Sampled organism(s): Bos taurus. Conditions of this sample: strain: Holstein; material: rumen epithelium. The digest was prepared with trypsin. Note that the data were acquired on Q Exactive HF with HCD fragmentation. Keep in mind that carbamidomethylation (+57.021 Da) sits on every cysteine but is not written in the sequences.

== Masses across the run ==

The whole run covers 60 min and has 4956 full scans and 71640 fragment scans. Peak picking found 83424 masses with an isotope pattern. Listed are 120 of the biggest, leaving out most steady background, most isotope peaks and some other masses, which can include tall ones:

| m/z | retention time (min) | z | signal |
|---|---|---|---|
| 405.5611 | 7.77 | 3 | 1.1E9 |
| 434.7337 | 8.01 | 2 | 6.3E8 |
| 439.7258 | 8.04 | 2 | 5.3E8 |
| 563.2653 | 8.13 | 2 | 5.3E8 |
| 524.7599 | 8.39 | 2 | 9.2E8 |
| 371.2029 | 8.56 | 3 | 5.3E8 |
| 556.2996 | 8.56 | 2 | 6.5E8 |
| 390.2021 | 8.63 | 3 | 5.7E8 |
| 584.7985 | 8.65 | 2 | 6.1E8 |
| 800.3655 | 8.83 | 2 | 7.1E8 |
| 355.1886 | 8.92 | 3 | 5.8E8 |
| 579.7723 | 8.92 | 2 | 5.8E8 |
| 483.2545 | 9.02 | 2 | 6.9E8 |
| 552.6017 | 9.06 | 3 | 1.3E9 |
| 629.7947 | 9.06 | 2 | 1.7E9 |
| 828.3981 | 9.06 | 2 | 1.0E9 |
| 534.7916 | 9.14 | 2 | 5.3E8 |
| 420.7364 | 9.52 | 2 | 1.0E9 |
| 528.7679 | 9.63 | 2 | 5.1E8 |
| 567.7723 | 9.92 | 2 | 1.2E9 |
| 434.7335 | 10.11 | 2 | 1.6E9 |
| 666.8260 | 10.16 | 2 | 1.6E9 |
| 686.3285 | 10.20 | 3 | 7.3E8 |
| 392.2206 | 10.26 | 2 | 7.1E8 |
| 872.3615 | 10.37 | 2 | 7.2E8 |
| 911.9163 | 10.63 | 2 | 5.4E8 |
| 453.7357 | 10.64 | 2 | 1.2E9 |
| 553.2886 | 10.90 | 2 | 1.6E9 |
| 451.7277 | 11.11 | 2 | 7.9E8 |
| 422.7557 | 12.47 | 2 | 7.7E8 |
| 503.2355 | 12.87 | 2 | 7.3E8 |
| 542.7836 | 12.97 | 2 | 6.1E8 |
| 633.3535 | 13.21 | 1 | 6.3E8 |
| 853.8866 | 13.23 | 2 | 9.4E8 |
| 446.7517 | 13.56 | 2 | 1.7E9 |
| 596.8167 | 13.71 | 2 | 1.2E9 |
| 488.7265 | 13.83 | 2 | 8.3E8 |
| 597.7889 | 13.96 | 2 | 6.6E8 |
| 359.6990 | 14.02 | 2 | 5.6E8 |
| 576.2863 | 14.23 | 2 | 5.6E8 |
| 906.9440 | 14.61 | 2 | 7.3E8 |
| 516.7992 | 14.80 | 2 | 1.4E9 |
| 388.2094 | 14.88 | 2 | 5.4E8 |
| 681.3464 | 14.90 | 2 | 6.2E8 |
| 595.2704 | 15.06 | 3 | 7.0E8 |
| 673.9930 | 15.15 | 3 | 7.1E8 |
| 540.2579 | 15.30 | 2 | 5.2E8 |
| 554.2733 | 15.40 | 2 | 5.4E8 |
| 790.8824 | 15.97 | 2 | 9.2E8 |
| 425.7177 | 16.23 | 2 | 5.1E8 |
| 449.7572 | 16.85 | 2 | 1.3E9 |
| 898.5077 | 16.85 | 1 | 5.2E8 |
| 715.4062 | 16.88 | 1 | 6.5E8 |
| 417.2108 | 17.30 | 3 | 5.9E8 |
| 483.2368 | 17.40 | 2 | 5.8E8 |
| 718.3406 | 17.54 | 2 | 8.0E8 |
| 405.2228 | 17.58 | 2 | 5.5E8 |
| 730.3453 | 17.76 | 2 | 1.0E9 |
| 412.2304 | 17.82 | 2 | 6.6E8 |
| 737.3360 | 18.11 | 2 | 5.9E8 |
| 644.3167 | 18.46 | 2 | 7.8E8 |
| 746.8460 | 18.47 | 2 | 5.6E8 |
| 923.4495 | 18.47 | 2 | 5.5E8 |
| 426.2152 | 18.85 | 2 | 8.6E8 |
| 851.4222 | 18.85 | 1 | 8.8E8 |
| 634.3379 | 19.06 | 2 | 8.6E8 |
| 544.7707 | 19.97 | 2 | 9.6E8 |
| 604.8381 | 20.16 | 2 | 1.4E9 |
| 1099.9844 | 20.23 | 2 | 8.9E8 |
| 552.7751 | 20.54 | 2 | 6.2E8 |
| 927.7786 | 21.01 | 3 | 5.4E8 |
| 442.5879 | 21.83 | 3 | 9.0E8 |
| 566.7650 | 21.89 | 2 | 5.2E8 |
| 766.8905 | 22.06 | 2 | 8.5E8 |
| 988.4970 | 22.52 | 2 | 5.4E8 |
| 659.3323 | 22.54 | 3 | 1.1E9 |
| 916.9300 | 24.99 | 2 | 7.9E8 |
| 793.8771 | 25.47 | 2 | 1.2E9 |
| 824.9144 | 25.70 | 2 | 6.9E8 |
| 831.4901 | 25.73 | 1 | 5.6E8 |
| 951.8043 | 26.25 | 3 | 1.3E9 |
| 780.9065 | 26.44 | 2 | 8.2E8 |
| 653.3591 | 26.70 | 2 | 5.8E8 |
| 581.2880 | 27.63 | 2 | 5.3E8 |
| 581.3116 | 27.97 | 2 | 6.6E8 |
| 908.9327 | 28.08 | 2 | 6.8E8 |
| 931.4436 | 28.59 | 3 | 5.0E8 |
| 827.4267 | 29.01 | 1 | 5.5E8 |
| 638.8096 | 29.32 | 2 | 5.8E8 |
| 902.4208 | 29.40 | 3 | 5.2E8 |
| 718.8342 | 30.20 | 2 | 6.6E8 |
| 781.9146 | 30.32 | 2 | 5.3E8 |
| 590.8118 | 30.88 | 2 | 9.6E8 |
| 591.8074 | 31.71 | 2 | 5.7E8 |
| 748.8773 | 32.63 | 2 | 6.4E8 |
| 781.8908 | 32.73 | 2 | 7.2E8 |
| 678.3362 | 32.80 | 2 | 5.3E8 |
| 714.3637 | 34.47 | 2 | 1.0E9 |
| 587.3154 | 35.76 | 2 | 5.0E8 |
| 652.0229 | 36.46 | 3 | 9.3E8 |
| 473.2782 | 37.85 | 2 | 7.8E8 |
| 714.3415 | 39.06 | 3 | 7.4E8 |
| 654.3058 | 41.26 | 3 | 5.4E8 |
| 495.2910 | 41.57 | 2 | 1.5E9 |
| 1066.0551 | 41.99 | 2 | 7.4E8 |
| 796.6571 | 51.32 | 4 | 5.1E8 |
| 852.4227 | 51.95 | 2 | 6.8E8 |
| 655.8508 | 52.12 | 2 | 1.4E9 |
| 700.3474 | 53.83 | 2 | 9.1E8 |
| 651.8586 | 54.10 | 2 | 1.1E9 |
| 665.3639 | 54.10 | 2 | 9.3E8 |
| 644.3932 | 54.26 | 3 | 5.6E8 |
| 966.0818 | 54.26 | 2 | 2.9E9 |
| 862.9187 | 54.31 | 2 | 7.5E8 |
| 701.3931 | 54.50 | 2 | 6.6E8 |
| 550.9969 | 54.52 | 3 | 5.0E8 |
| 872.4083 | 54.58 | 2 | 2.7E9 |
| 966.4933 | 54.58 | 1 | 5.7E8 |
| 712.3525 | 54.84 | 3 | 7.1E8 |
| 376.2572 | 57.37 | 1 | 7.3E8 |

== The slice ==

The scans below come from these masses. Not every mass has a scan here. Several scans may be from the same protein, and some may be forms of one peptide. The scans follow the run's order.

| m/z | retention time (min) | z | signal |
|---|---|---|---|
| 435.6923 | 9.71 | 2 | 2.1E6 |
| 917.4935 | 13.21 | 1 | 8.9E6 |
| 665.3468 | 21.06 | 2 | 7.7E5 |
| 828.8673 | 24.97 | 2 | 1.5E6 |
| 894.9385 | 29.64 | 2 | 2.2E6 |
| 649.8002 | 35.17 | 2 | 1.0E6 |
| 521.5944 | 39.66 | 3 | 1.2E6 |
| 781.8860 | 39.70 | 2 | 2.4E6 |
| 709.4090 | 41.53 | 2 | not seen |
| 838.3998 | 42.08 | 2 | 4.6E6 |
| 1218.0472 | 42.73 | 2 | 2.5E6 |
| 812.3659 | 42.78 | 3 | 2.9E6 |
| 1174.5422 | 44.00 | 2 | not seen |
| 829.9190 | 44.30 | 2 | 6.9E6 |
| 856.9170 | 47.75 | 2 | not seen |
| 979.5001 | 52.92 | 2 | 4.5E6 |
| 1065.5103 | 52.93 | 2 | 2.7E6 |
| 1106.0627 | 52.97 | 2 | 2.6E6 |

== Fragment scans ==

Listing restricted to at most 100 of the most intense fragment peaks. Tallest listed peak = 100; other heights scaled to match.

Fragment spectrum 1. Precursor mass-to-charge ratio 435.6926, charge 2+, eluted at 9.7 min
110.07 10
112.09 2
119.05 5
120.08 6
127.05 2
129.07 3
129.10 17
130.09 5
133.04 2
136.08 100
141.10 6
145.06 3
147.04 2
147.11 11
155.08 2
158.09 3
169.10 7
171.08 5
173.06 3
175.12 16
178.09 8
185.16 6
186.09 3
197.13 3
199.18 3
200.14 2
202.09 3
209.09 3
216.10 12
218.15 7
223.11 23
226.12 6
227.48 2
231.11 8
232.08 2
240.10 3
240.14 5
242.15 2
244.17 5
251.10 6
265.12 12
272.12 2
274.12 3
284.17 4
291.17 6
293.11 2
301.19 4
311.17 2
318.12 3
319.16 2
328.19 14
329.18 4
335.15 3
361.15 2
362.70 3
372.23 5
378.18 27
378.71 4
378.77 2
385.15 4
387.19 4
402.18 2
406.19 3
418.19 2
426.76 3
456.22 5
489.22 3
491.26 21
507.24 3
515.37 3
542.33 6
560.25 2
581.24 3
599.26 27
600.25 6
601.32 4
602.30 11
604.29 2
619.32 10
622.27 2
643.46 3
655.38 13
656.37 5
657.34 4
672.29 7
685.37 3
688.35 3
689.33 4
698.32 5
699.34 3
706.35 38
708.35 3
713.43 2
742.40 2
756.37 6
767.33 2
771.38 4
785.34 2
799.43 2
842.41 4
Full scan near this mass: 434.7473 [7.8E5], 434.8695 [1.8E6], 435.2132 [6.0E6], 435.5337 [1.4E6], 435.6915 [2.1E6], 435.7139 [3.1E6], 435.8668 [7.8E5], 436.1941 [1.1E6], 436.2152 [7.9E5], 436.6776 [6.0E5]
ID: GDVYTCR 80%
Source protein: MHC class II antigen (BoLA-DQB, A0A8T9EGZ7), if the peptide is right
Fragment ions:
175.12	y1
335.15	y2
599.26	y4
698.32	y5
173.06	b2
272.12	b3
158.09	y1-17
318.12	y2-17
418.19	y3-18
581.24	y4-18
145.06	a2
112.09	imm(R-17)
133.04	imm(C(cam))
136.08	imm(Y)
Another precursor seems to contribute: YSQICAK (2+), giving y1 147.11, y2 218.15, b2 251.10, y3 378.18, y4 491.26, y5 619.32, y6 706.35

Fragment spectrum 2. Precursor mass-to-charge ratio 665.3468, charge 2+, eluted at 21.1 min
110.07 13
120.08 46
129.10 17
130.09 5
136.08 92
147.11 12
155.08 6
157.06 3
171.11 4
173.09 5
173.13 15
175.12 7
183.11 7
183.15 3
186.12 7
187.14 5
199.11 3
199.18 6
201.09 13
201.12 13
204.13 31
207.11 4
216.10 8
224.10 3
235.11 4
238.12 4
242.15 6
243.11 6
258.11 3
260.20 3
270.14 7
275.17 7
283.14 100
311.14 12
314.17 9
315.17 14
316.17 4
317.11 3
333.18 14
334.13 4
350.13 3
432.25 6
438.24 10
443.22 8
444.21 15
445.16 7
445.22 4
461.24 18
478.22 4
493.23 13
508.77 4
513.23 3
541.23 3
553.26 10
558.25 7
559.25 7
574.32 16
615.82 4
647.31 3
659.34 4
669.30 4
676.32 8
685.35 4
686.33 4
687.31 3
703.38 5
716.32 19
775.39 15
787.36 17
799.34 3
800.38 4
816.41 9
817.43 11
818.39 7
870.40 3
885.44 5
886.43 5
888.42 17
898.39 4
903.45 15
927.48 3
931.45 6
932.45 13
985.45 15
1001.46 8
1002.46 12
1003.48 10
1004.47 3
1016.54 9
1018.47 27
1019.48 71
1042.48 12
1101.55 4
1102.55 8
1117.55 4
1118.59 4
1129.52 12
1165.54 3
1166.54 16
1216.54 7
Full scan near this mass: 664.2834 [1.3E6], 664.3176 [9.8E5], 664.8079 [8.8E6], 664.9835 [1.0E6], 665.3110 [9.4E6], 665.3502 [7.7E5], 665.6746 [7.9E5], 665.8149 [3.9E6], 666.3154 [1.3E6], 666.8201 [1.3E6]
ID: EALLQVEDERK 90%
Source protein: Myosin-11 (MYH11, A0A3Q1LWN6)
Fragment ions:
147.11	y1
432.25	y3
676.32	y5
775.39	y6
903.45	y7
1016.54	y8
508.77	y8(2+)
201.09	b2
314.17	b3
129.10	y1-18
130.09	y1-17
885.44	y7-18
886.43	y7-17
443.22	y7-18(2+)
173.09	a2

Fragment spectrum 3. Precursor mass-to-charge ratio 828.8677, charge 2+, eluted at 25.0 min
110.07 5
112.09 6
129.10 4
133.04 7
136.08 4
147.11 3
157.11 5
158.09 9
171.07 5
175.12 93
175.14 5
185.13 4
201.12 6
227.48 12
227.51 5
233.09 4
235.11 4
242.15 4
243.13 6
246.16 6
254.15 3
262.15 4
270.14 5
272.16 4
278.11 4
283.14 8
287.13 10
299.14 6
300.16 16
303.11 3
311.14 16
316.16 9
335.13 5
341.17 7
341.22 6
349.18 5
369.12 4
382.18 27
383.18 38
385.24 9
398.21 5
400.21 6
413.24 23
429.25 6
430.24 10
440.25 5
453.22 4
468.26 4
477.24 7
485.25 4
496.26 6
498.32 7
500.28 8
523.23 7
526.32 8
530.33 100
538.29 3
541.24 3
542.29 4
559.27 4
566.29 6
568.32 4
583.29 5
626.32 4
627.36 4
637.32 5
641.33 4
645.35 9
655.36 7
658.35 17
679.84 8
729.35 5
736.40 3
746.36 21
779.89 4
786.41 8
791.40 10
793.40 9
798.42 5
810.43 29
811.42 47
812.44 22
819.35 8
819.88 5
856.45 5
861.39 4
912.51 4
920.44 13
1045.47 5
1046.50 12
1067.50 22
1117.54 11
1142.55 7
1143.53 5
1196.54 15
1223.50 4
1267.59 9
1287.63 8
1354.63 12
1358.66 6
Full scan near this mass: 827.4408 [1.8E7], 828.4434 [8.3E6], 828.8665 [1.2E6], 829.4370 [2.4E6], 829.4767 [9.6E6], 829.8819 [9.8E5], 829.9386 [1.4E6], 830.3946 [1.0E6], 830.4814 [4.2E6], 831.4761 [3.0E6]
ID: AACSAEFENSLQSSR 99%
Source protein: Keratin, type II cytoskeletal 80 (KRT80, A0JND2) (or a close relative)
Fragment ions:
175.12	y1
262.15	y2
349.18	y3
477.24	y4
791.40	y7
920.44	y8
1067.50	y9
1196.54	y10
1267.59	y11
1354.63	y12
303.11	b3
157.11	y1-18
158.09	y1-17
112.09	imm(R-17)
133.04	imm(C(cam))

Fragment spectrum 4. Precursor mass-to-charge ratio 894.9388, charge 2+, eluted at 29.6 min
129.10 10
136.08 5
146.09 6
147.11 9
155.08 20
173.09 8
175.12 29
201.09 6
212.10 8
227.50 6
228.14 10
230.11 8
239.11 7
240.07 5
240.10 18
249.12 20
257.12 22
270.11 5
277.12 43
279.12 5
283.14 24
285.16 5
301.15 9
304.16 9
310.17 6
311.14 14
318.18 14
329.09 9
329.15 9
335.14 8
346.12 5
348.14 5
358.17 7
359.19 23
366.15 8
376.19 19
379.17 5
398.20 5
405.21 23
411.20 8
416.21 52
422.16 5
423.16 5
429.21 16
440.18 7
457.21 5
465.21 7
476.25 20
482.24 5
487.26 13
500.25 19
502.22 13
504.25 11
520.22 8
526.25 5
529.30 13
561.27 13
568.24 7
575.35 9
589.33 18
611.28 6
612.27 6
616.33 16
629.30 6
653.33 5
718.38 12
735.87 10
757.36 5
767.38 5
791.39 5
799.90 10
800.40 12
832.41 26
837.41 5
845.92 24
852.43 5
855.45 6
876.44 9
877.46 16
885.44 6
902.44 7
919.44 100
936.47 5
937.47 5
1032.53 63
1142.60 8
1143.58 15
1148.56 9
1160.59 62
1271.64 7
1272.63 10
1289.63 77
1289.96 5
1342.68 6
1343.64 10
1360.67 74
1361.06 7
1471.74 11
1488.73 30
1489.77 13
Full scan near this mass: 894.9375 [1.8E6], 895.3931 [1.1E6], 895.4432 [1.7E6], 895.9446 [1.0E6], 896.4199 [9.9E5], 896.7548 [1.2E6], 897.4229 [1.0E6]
ID: ATQQAEQLSNELATER 99%
Source protein: Myosin-11 (MYH11, A0A3Q1LWN6)
Fragment ions:
175.12	y1
304.16	y2
405.21	y3
476.25	y4
589.33	y5
718.38	y6
832.41	y7
919.44	y8
1032.53	y9
1160.59	y10
1289.63	y11
1360.67	y12
1488.73	y13
173.09	b2
301.15	b3
429.21	b4
500.25	b5
629.30	b6
757.36	b7
902.44	y8-17
1142.60	y10-18
1143.58	y10-17
1271.64	y11-18
1272.63	y11-17
1342.68	y12-18
1343.64	y12-17
735.87	y13-18(2+)
799.90	y14-18(2+)
800.40	y14-17(2+)
155.08	b2-18
283.14	b3-18
411.20	b4-18
482.24	b5-18
611.28	b6-18
612.27	b6-17
852.43	b8-18
201.09	int(AE)
212.10	int(TQ-18)
230.11	int(TQ)
257.12	int(QQ)
311.14	int(QAE-18)
329.15	int(QAE)
358.17	int(TQQ)
457.21	int(QQAE)

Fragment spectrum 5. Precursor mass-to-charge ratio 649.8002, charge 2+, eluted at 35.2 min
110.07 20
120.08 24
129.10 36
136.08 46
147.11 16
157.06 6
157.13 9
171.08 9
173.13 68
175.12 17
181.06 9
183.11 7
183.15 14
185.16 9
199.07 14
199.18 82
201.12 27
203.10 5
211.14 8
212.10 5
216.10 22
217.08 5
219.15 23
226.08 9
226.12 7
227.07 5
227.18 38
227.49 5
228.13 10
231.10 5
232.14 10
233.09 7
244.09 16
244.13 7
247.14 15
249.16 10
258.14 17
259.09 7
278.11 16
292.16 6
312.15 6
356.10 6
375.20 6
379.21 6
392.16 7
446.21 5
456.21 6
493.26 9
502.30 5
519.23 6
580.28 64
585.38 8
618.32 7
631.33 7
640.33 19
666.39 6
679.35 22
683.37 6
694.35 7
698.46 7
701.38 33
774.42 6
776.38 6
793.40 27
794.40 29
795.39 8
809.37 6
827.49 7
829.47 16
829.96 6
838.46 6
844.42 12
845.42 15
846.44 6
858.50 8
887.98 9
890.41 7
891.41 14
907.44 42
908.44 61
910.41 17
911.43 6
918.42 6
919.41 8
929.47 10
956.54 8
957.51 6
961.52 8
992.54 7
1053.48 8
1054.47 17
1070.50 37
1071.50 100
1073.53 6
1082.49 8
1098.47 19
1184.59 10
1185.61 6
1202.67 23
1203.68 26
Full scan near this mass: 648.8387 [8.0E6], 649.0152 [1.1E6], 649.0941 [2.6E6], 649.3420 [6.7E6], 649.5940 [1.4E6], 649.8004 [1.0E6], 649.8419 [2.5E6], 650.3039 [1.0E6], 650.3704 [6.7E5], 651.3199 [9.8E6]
ID: SLGMTDAFEEAK 90%
Source protein: Serpin B8 (SERPINB8, Q5BIR5)
Fragment ions:
147.11	y1
694.35	y6
809.37	y7
910.41	y8
1098.47	y10
201.12	b2
258.14	b3
129.10	y1-18
183.11	b2-18
173.13	a2
120.08	imm(F)
Another precursor seems to contribute: LLYNNVSNFGR (2+), giving y1 175.12, b2 227.18, y2 232.14, y4 493.26, y5 580.28, y6 679.35, y7 793.40, y8 907.44, y9 1070.50

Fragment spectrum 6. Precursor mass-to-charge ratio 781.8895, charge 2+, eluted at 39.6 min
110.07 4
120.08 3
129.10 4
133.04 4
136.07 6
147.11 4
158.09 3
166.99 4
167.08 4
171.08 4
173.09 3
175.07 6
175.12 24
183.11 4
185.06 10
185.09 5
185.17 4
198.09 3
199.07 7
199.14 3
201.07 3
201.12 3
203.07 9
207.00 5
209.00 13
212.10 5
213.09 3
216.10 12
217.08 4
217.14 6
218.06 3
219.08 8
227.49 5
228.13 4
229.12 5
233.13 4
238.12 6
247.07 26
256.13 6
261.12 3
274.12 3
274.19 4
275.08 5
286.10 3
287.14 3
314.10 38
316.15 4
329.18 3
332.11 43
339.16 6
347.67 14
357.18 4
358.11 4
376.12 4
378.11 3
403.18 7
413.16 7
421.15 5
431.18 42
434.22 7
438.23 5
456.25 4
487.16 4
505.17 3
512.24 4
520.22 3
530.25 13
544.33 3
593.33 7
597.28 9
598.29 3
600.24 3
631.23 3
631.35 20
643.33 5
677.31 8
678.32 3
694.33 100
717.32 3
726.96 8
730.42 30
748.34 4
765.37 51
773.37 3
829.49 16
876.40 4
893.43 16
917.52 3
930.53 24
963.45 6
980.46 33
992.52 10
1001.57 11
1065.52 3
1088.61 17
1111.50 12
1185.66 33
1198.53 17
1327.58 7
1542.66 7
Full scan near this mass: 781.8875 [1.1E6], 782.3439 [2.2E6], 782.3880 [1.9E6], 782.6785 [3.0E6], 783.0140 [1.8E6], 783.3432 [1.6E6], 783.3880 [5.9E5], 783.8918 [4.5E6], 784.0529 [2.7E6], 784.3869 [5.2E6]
ID: MDMPSATVVSAVQAR 99%
Source protein: Keratin, type II cytoskeletal 80 (KRT80, A0JND2) (or a close relative)
Fragment ions:
175.12	y1
631.35	y6
730.42	y7
829.49	y8
930.53	y9
1001.57	y10
1088.61	y11
1185.66	y12
593.33	y12(2+)
247.07	b2
378.11	b3
158.09	y1-17
219.08	a2
773.37	precursor-17(2+)
238.12	int(PSA-18)
256.13	int(PSA)
357.18	int(PSAT)
456.25	int(PSATV)
Another precursor seems to contribute: DSEVVLCGGTESMSQAPYCVR (3+), giving b2 203.07, y2 274.19, b3 332.11, b4 431.18, y3 434.22, b5 530.25, y4 597.28, b6 643.33, y5 694.33, y6 765.37, y7 893.43, y8 980.46, y9 1111.50, y10 1198.53, y11 1327.58, y14 1542.66

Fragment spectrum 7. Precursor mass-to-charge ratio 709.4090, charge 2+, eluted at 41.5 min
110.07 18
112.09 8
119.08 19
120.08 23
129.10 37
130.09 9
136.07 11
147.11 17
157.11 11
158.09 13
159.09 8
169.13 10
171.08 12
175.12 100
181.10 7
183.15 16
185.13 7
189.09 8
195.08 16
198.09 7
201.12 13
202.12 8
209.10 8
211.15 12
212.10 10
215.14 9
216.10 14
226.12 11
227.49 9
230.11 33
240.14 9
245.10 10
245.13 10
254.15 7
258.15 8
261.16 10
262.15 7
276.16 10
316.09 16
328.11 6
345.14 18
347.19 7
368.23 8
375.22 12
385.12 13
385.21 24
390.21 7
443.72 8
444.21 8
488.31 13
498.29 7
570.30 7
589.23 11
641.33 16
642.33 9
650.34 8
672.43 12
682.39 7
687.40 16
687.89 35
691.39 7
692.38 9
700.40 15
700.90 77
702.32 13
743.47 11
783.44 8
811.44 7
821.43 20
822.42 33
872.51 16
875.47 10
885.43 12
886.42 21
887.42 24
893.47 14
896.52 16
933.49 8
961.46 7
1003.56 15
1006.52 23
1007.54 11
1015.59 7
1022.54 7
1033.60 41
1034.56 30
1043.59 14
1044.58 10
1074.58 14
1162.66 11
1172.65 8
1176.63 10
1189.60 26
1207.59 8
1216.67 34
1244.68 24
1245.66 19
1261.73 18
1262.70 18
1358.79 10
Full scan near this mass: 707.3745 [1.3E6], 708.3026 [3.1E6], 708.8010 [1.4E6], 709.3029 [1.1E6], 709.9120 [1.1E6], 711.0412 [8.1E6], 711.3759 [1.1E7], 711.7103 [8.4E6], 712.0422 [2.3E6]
ID: RVEPTVTIFLSR 99%
Source protein: MHC class II antigen (BoLA-DQB, A0A8T9EGZ7)
Fragment ions:
175.12	y1
262.15	y2
1033.60	y9
1162.66	y10
1261.73	y11
385.21	b3
682.39	b6
783.44	b7
896.52	b8
1043.59	b9
157.11	y1-18
158.09	y1-17
245.13	y2-17
1015.59	y9-18
1244.68	y11-17
700.40	precursor-18(2+)
700.90	precursor-17(2+)
112.09	imm(R-17)
120.08	imm(F)

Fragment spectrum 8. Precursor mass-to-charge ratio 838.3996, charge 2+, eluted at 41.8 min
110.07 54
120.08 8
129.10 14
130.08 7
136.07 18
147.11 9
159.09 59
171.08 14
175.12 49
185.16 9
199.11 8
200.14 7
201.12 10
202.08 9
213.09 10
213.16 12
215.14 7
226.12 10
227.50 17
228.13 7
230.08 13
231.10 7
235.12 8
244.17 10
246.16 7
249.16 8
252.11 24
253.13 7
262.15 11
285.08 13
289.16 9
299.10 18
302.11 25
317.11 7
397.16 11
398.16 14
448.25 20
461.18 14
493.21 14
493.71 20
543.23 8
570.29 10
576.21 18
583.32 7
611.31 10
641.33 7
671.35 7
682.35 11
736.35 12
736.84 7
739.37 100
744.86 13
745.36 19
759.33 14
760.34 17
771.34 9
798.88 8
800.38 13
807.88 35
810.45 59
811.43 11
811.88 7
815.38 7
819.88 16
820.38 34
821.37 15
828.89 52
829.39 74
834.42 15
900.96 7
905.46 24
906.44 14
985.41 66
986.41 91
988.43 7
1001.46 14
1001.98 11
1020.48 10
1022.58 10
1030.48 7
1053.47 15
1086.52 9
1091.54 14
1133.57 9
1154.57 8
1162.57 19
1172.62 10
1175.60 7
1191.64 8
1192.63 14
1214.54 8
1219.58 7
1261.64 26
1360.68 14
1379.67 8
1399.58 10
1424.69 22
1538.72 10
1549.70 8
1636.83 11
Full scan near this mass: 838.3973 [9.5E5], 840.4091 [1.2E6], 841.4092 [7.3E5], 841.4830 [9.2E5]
ID: HNYQLDAPFTWQR 90%
Fragment ions:
175.12	y1
834.42	y6
905.46	y7
1020.48	y8
1133.57	y9
1261.64	y10
1424.69	y11
1538.72	y12
252.11	b2
543.23	b4
771.34	b6
1086.52	b9
397.16	b3-18
829.39	precursor-18(2+)
110.07	imm(H)
120.08	imm(F)
136.07	imm(Y)
159.09	imm(W)

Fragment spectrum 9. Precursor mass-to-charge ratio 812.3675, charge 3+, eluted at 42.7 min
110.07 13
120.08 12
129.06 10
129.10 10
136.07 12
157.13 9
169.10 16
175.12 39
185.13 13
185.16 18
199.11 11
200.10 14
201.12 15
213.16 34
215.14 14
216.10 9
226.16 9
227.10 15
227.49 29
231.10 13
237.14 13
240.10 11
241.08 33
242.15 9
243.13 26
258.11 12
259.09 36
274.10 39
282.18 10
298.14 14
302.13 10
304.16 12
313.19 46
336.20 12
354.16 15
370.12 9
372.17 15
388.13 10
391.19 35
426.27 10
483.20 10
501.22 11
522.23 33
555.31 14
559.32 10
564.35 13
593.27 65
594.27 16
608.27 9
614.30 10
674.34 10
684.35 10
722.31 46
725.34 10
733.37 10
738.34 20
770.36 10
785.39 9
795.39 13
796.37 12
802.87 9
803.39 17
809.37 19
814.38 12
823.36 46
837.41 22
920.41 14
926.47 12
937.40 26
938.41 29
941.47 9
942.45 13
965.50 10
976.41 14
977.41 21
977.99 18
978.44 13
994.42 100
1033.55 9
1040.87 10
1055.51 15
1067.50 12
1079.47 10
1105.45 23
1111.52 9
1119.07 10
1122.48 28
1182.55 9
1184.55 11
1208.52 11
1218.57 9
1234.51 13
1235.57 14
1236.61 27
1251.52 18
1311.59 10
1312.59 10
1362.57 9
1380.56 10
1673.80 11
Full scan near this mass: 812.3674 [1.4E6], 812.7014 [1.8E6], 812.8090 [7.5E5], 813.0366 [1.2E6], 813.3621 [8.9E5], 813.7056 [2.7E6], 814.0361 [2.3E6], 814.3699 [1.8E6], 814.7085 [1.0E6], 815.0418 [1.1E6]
ID: IAQLEEELEEEQGNTEAMSER 99%
Source protein: Myosin-11 (MYH11, A0A3Q1LWN6)
Fragment ions:
175.12	y1
304.16	y2
391.19	y3
522.23	y4
593.27	y5
722.31	y6
823.36	y7
937.40	y8
994.42	y9
1122.48	y10
1251.52	y11
1380.56	y12
185.13	b2
313.19	b3
426.27	b4
555.31	b5
684.35	b6
926.47	b8
1055.51	b9
1184.55	b10
976.41	y9-18
977.41	y9-17
1105.45	y10-17
1234.51	y11-17
1362.57	y12-18
795.39	b7-18
796.37	b7-17
157.13	a2
200.10	int(AQ)
215.14	int(LE-28)
216.10	int(NT)
231.10	int(TE)
240.10	int(EQ-18)
241.08	int(EE-18)
242.15	int(QL)
243.13	int(LE)
258.11	int(EQ)
259.09	int(EE)
302.13	int(TEA)
354.16	int(LEE-18)
372.17	int(LEE)
501.22	int(LEEE)
Another precursor seems to contribute: VHVSEEGAEPEAMLEVLGPKPALPAGTEDTAKEDAANRK (5+), giving b2 237.14, b3 336.20, b7 738.34, b8 809.37, b9 938.41, y16 1673.80

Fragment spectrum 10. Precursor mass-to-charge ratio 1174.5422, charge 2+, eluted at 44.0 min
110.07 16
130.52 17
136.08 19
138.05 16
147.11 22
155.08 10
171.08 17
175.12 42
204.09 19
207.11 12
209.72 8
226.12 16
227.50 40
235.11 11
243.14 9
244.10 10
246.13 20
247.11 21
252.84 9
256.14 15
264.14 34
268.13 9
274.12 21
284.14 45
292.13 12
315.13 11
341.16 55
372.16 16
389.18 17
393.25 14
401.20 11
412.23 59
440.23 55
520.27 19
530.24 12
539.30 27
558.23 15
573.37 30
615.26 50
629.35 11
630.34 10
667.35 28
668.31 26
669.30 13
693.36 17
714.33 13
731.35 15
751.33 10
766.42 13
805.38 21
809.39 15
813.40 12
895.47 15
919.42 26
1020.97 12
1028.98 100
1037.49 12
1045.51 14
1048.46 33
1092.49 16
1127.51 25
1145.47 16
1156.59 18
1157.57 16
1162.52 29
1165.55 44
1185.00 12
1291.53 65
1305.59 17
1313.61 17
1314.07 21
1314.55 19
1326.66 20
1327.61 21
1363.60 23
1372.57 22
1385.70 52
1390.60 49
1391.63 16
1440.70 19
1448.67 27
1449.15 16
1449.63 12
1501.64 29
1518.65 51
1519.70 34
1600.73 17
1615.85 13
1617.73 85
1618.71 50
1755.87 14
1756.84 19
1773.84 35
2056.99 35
ID: QYPWGVVQVENENHCDFVK 99%
Source protein: Septin-11 (SEPTIN11, A2VE99) (or a close relative)
Fragment ions:
147.11	y1
393.25	y3
668.31	y5
805.38	y6
919.42	y7
1048.46	y8
1162.52	y9
1291.53	y10
1390.60	y11
1518.65	y12
1617.73	y13
809.39	y13(2+)
1773.84	y15
2056.99	y17
1028.98	y17(2+)
292.13	b2
389.18	b3
731.35	b6
1145.47	y9-17
1372.57	y11-18
1501.64	y12-17
751.33	y12-17(2+)
1600.73	y13-17
274.12	b2-18
372.16	b3-17
558.23	b4-17
615.26	b5-17
714.33	b6-17
813.40	b7-17
1092.49	b18-18(2+)
264.14	a2
1165.55	precursor-18(2+)
244.10	int(EN)
256.14	int(PW-28)
284.14	int(PW)
341.16	int(PWG)
440.23	int(PWGV)
539.30	int(PWGVV)
667.35	int(PWGVVQ)
110.07	imm(H)
136.08	imm(Y)

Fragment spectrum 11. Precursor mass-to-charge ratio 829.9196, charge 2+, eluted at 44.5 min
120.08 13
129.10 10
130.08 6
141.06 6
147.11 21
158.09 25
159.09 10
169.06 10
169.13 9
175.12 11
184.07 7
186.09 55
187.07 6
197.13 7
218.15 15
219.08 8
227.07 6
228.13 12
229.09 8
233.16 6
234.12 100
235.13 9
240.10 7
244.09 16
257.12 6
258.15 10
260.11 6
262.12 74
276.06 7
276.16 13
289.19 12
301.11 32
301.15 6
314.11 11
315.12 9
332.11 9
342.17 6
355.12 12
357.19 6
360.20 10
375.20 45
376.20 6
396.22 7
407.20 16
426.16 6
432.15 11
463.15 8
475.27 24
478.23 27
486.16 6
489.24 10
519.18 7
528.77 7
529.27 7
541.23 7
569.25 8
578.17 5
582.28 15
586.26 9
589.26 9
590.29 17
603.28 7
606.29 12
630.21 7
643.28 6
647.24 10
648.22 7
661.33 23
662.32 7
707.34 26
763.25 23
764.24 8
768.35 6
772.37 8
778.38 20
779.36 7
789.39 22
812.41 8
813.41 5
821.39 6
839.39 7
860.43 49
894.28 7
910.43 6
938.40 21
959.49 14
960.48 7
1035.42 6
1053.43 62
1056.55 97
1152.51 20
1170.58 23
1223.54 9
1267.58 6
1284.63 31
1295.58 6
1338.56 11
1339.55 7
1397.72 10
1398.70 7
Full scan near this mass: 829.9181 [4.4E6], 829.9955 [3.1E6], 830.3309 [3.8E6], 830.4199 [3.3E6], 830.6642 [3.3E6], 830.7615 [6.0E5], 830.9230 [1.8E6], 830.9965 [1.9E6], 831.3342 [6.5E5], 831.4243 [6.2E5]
ID: NFINNPVAQADWAAK 99%
Source protein: Myosin-11 (MYH11, A0A3Q1LWN6)
Fragment ions:
147.11	y1
218.15	y2
289.19	y3
475.27	y4
590.29	y5
661.33	y6
789.39	y7
860.43	y8
959.49	y9
1056.55	y10
528.77	y10(2+)
1170.58	y11
1284.63	y12
1397.72	y13
262.12	b2
375.20	b3
489.24	b4
603.28	b5
129.10	y1-18
130.08	y1-17
357.19	b3-18
586.26	b5-17
234.12	a2
821.39	precursor-17(2+)
169.13	int(PV-28)
187.07	int(AD)
197.13	int(PV)
228.13	int(IN)
229.09	int(NN)
582.28	int(PVAQAD)
120.08	imm(F)
159.09	imm(W)
529.27	y10(2+) iso1

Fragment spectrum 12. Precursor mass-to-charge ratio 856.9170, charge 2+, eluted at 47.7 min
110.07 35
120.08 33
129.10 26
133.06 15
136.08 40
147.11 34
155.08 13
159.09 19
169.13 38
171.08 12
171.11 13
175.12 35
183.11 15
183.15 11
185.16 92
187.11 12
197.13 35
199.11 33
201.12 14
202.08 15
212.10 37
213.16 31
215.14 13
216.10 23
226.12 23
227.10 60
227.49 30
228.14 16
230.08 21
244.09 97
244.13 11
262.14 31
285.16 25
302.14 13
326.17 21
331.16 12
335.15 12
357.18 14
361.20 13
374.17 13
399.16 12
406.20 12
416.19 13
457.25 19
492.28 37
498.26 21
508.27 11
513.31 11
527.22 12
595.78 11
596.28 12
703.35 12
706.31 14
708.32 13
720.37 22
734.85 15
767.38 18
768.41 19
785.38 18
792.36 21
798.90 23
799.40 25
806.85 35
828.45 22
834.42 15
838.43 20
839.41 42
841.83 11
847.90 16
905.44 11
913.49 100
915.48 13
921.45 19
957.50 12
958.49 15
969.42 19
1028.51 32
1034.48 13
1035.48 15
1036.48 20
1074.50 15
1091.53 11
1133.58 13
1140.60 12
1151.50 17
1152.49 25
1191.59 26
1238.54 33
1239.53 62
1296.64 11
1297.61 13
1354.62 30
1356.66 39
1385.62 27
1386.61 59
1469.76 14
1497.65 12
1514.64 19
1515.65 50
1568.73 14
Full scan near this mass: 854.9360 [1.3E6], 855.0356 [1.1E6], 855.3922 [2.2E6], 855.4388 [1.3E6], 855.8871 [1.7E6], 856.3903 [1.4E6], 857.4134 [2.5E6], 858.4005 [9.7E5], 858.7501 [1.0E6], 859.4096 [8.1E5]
ID: DQLSEDEKFLFVDK 85%
Source protein: Myosin-11 (MYH11, A0A3Q1LWN6)
Fragment ions:
147.11	y1
262.14	y2
361.20	y3
508.27	y4
1140.60	y9
1356.66	y11
1469.76	y12
799.40	y13(2+)
244.09	b2
357.18	b3
129.10	y1-18
244.13	y2-18
216.10	a2
847.90	precursor-18(2+)
120.08	imm(F)

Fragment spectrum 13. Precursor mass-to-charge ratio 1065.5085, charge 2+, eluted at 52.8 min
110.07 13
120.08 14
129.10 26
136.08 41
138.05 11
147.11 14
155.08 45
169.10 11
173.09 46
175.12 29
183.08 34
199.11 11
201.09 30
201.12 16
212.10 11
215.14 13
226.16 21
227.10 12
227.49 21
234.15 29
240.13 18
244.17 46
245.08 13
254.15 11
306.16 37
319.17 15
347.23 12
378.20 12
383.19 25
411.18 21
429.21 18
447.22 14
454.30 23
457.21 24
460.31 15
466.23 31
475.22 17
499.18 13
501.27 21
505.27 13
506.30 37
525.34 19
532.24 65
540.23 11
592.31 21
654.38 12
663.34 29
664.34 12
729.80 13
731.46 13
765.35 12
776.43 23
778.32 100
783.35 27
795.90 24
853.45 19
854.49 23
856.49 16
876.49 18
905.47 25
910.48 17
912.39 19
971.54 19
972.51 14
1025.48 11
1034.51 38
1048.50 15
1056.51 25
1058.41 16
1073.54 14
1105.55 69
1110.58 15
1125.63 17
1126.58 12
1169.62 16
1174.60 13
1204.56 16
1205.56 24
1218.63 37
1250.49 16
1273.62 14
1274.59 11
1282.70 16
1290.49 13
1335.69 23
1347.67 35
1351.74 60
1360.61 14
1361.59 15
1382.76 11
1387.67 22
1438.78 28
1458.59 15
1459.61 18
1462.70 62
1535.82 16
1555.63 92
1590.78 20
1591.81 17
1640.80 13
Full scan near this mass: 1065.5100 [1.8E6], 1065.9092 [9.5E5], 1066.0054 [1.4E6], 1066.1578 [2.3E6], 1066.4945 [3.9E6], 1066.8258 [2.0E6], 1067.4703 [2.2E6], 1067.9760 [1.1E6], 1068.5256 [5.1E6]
ID: [-17.0265]-QADLEKDELAEELASSVSGR 99%
Source protein: Myosin-11 (MYH11, A0A3Q1LWN6)
Fragment ions:
175.12	y1
319.17	y3
505.27	y5
592.31	y6
663.34	y7
776.43	y8
905.47	y9
1034.51	y10
1105.55	y11
1218.63	y12
1347.67	y13
1462.70	y14
1590.78	y15
795.90	y15(2+)
183.08	b2
411.18	b4
540.23	b5
783.35	b7
912.39	b8
1025.48	b9
765.35	b7-18
155.08	a2
383.19	a4
1056.51	precursor-18(2+)
Another precursor seems to contribute: KYTLPPGVDPTLVSSSLSPEGTLTVEAPLPK (3+), giving y1 147.11, y2 244.17, y4 454.30, b4 506.30, y5 525.34, b8 856.49, b11 1169.62, b12 1282.70, y13 1351.74, y14 1438.78

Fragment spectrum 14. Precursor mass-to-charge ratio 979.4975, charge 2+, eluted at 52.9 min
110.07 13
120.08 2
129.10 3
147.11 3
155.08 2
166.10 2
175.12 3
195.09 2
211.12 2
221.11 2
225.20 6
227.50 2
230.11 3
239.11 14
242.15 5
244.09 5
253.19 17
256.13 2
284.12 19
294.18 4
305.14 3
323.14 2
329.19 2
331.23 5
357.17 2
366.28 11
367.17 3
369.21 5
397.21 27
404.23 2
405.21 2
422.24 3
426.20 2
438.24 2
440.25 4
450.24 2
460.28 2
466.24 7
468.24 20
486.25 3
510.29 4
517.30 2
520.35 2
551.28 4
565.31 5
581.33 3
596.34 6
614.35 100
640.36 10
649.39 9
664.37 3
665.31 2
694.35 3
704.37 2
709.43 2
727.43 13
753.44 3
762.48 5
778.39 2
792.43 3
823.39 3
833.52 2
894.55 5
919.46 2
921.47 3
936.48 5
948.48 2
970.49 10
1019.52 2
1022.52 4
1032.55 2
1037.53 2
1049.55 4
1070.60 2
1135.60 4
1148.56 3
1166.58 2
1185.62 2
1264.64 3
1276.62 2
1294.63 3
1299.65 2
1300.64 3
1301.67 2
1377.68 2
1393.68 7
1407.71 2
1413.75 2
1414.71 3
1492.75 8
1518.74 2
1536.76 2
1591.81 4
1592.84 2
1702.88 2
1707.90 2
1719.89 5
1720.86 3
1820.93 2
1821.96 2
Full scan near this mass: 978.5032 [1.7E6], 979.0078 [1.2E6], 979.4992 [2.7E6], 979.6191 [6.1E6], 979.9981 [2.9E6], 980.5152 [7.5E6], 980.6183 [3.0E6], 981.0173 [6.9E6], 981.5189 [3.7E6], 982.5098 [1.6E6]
ID: HTQVVEELTEQLEQFK 99%
Source protein: Myosin-11 (MYH11, A0A3Q1LWN6)
Fragment ions:
147.11	y1
294.18	y2
422.24	y3
551.28	y4
664.37	y5
792.43	y6
921.47	y7
1022.52	y8
1135.60	y9
1264.64	y10
1393.68	y11
1492.75	y12
1591.81	y13
1719.89	y14
1820.93	y15
239.11	b2
367.17	b3
466.24	b4
565.31	b5
694.35	b6
823.39	b7
936.48	b8
1037.53	b9
1166.58	b10
1294.63	b11
1407.71	b12
704.37	b12(2+)
1536.76	b13
129.10	y1-18
404.23	y3-18
405.21	y3-17
1702.88	y14-17
221.11	b2-18
919.46	b8-17
1019.52	b9-18
1148.56	b10-18
1276.62	b11-18
1518.74	b13-18
211.12	a2
438.24	a4
970.49	precursor-18(2+)
110.07	imm(H)
120.08	imm(F)

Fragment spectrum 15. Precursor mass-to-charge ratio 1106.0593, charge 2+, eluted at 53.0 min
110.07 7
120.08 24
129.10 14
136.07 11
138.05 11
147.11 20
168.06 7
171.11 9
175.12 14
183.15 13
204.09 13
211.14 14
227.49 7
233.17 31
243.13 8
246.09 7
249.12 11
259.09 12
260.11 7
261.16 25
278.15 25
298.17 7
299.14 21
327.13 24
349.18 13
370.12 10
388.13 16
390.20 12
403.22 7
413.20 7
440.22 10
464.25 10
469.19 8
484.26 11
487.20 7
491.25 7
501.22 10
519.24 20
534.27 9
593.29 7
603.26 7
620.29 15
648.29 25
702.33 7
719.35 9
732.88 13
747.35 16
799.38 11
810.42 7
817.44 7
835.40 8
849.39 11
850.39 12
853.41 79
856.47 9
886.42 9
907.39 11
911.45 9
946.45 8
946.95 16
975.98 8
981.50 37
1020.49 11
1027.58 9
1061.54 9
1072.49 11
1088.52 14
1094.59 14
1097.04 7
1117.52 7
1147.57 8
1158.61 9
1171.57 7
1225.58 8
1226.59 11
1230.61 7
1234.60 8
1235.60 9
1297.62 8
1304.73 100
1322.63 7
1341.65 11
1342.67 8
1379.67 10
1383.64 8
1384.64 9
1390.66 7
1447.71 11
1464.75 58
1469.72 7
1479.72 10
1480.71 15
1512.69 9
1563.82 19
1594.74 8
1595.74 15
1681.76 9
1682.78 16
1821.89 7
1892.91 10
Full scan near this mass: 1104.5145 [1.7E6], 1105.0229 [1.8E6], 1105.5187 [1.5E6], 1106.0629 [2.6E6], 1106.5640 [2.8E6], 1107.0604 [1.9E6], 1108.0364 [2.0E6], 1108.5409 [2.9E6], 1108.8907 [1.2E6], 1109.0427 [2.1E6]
ID: FLEEEVCPLLKPYESVMK 99%
Source protein: Adenylosuccinate lyase (ADSL, A3KN12)
Fragment ions:
147.11	y1
278.15	y2
464.25	y4
593.29	y5
853.41	y7
981.50	y8
1094.59	y9
1304.73	y11
1464.75	y12
732.88	y12(2+)
1563.82	y13
1821.89	y15
911.45	y15(2+)
975.98	y16(2+)
261.16	b2
390.20	b3
519.24	b4
648.29	b5
747.35	b6
907.39	b7
1117.52	b9
1230.61	b10
129.10	y1-18
835.40	y7-18
1447.71	y12-17
233.17	a2
491.25	a4
620.29	a5
1097.04	precursor-18(2+)
183.15	int(PL-28)
211.14	int(PL)
243.13	int(LE)
370.12	int(EEE-18)
388.13	int(EEE)
484.26	int(CPLL)
487.20	int(EEEV)
120.08	imm(F)
136.07	imm(Y)

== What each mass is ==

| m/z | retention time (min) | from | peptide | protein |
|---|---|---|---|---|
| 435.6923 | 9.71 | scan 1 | GDVYTCR (uncertain) | BoLA-DQB, if the peptide is right |
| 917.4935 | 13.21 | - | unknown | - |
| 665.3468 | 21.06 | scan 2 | EALLQVEDERK | MYH11 |
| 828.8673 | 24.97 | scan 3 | AACSAEFENSLQSSR | KRT80 (or a close relative) |
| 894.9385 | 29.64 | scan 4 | ATQQAEQLSNELATER | MYH11 |
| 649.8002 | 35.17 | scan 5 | SLGMTDAFEEAK | SERPINB8 |
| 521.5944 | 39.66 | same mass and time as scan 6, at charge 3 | MDMPSATVVSAVQAR | KRT80 (or a close relative) |
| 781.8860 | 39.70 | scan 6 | MDMPSATVVSAVQAR | KRT80 (or a close relative) |
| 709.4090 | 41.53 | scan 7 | RVEPTVTIFLSR | BoLA-DQB |
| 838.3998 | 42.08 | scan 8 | HNYQLDAPFTWQR | - |
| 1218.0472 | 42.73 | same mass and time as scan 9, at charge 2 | IAQLEEELEEEQGNTEAMSER | MYH11 |
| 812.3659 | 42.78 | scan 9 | IAQLEEELEEEQGNTEAMSER | MYH11 |
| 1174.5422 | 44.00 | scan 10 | QYPWGVVQVENENHCDFVK | SEPTIN11 (or a close relative) |
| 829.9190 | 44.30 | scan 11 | NFINNPVAQADWAAK | MYH11 |
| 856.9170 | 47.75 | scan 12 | DQLSEDEKFLFVDK | MYH11 |
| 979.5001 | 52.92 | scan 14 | HTQVVEELTEQLEQFK | MYH11 |
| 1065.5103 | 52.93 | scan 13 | [-17.0265]-QADLEKDELAEELASSVSGR | MYH11 |
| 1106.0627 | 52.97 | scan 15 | FLEEEVCPLLKPYESVMK | ADSL |

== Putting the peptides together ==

- Scans 2, 4, 9, 11, 12, 13 and 14: 7 peptides of Myosin-11 (MYH11, A0A3Q1LWN6). These scans cover residues 5-33, 1208-1223, 1712-1731, 1745-1765, 1769-1784 and 1860-1870 of its 1979 residues.
- Scans 3 and 6: 2 peptides of Keratin, type II cytoskeletal 80 (KRT80, A0JND2). These scans cover residues 282-296 and 394-408 of its 422 residues.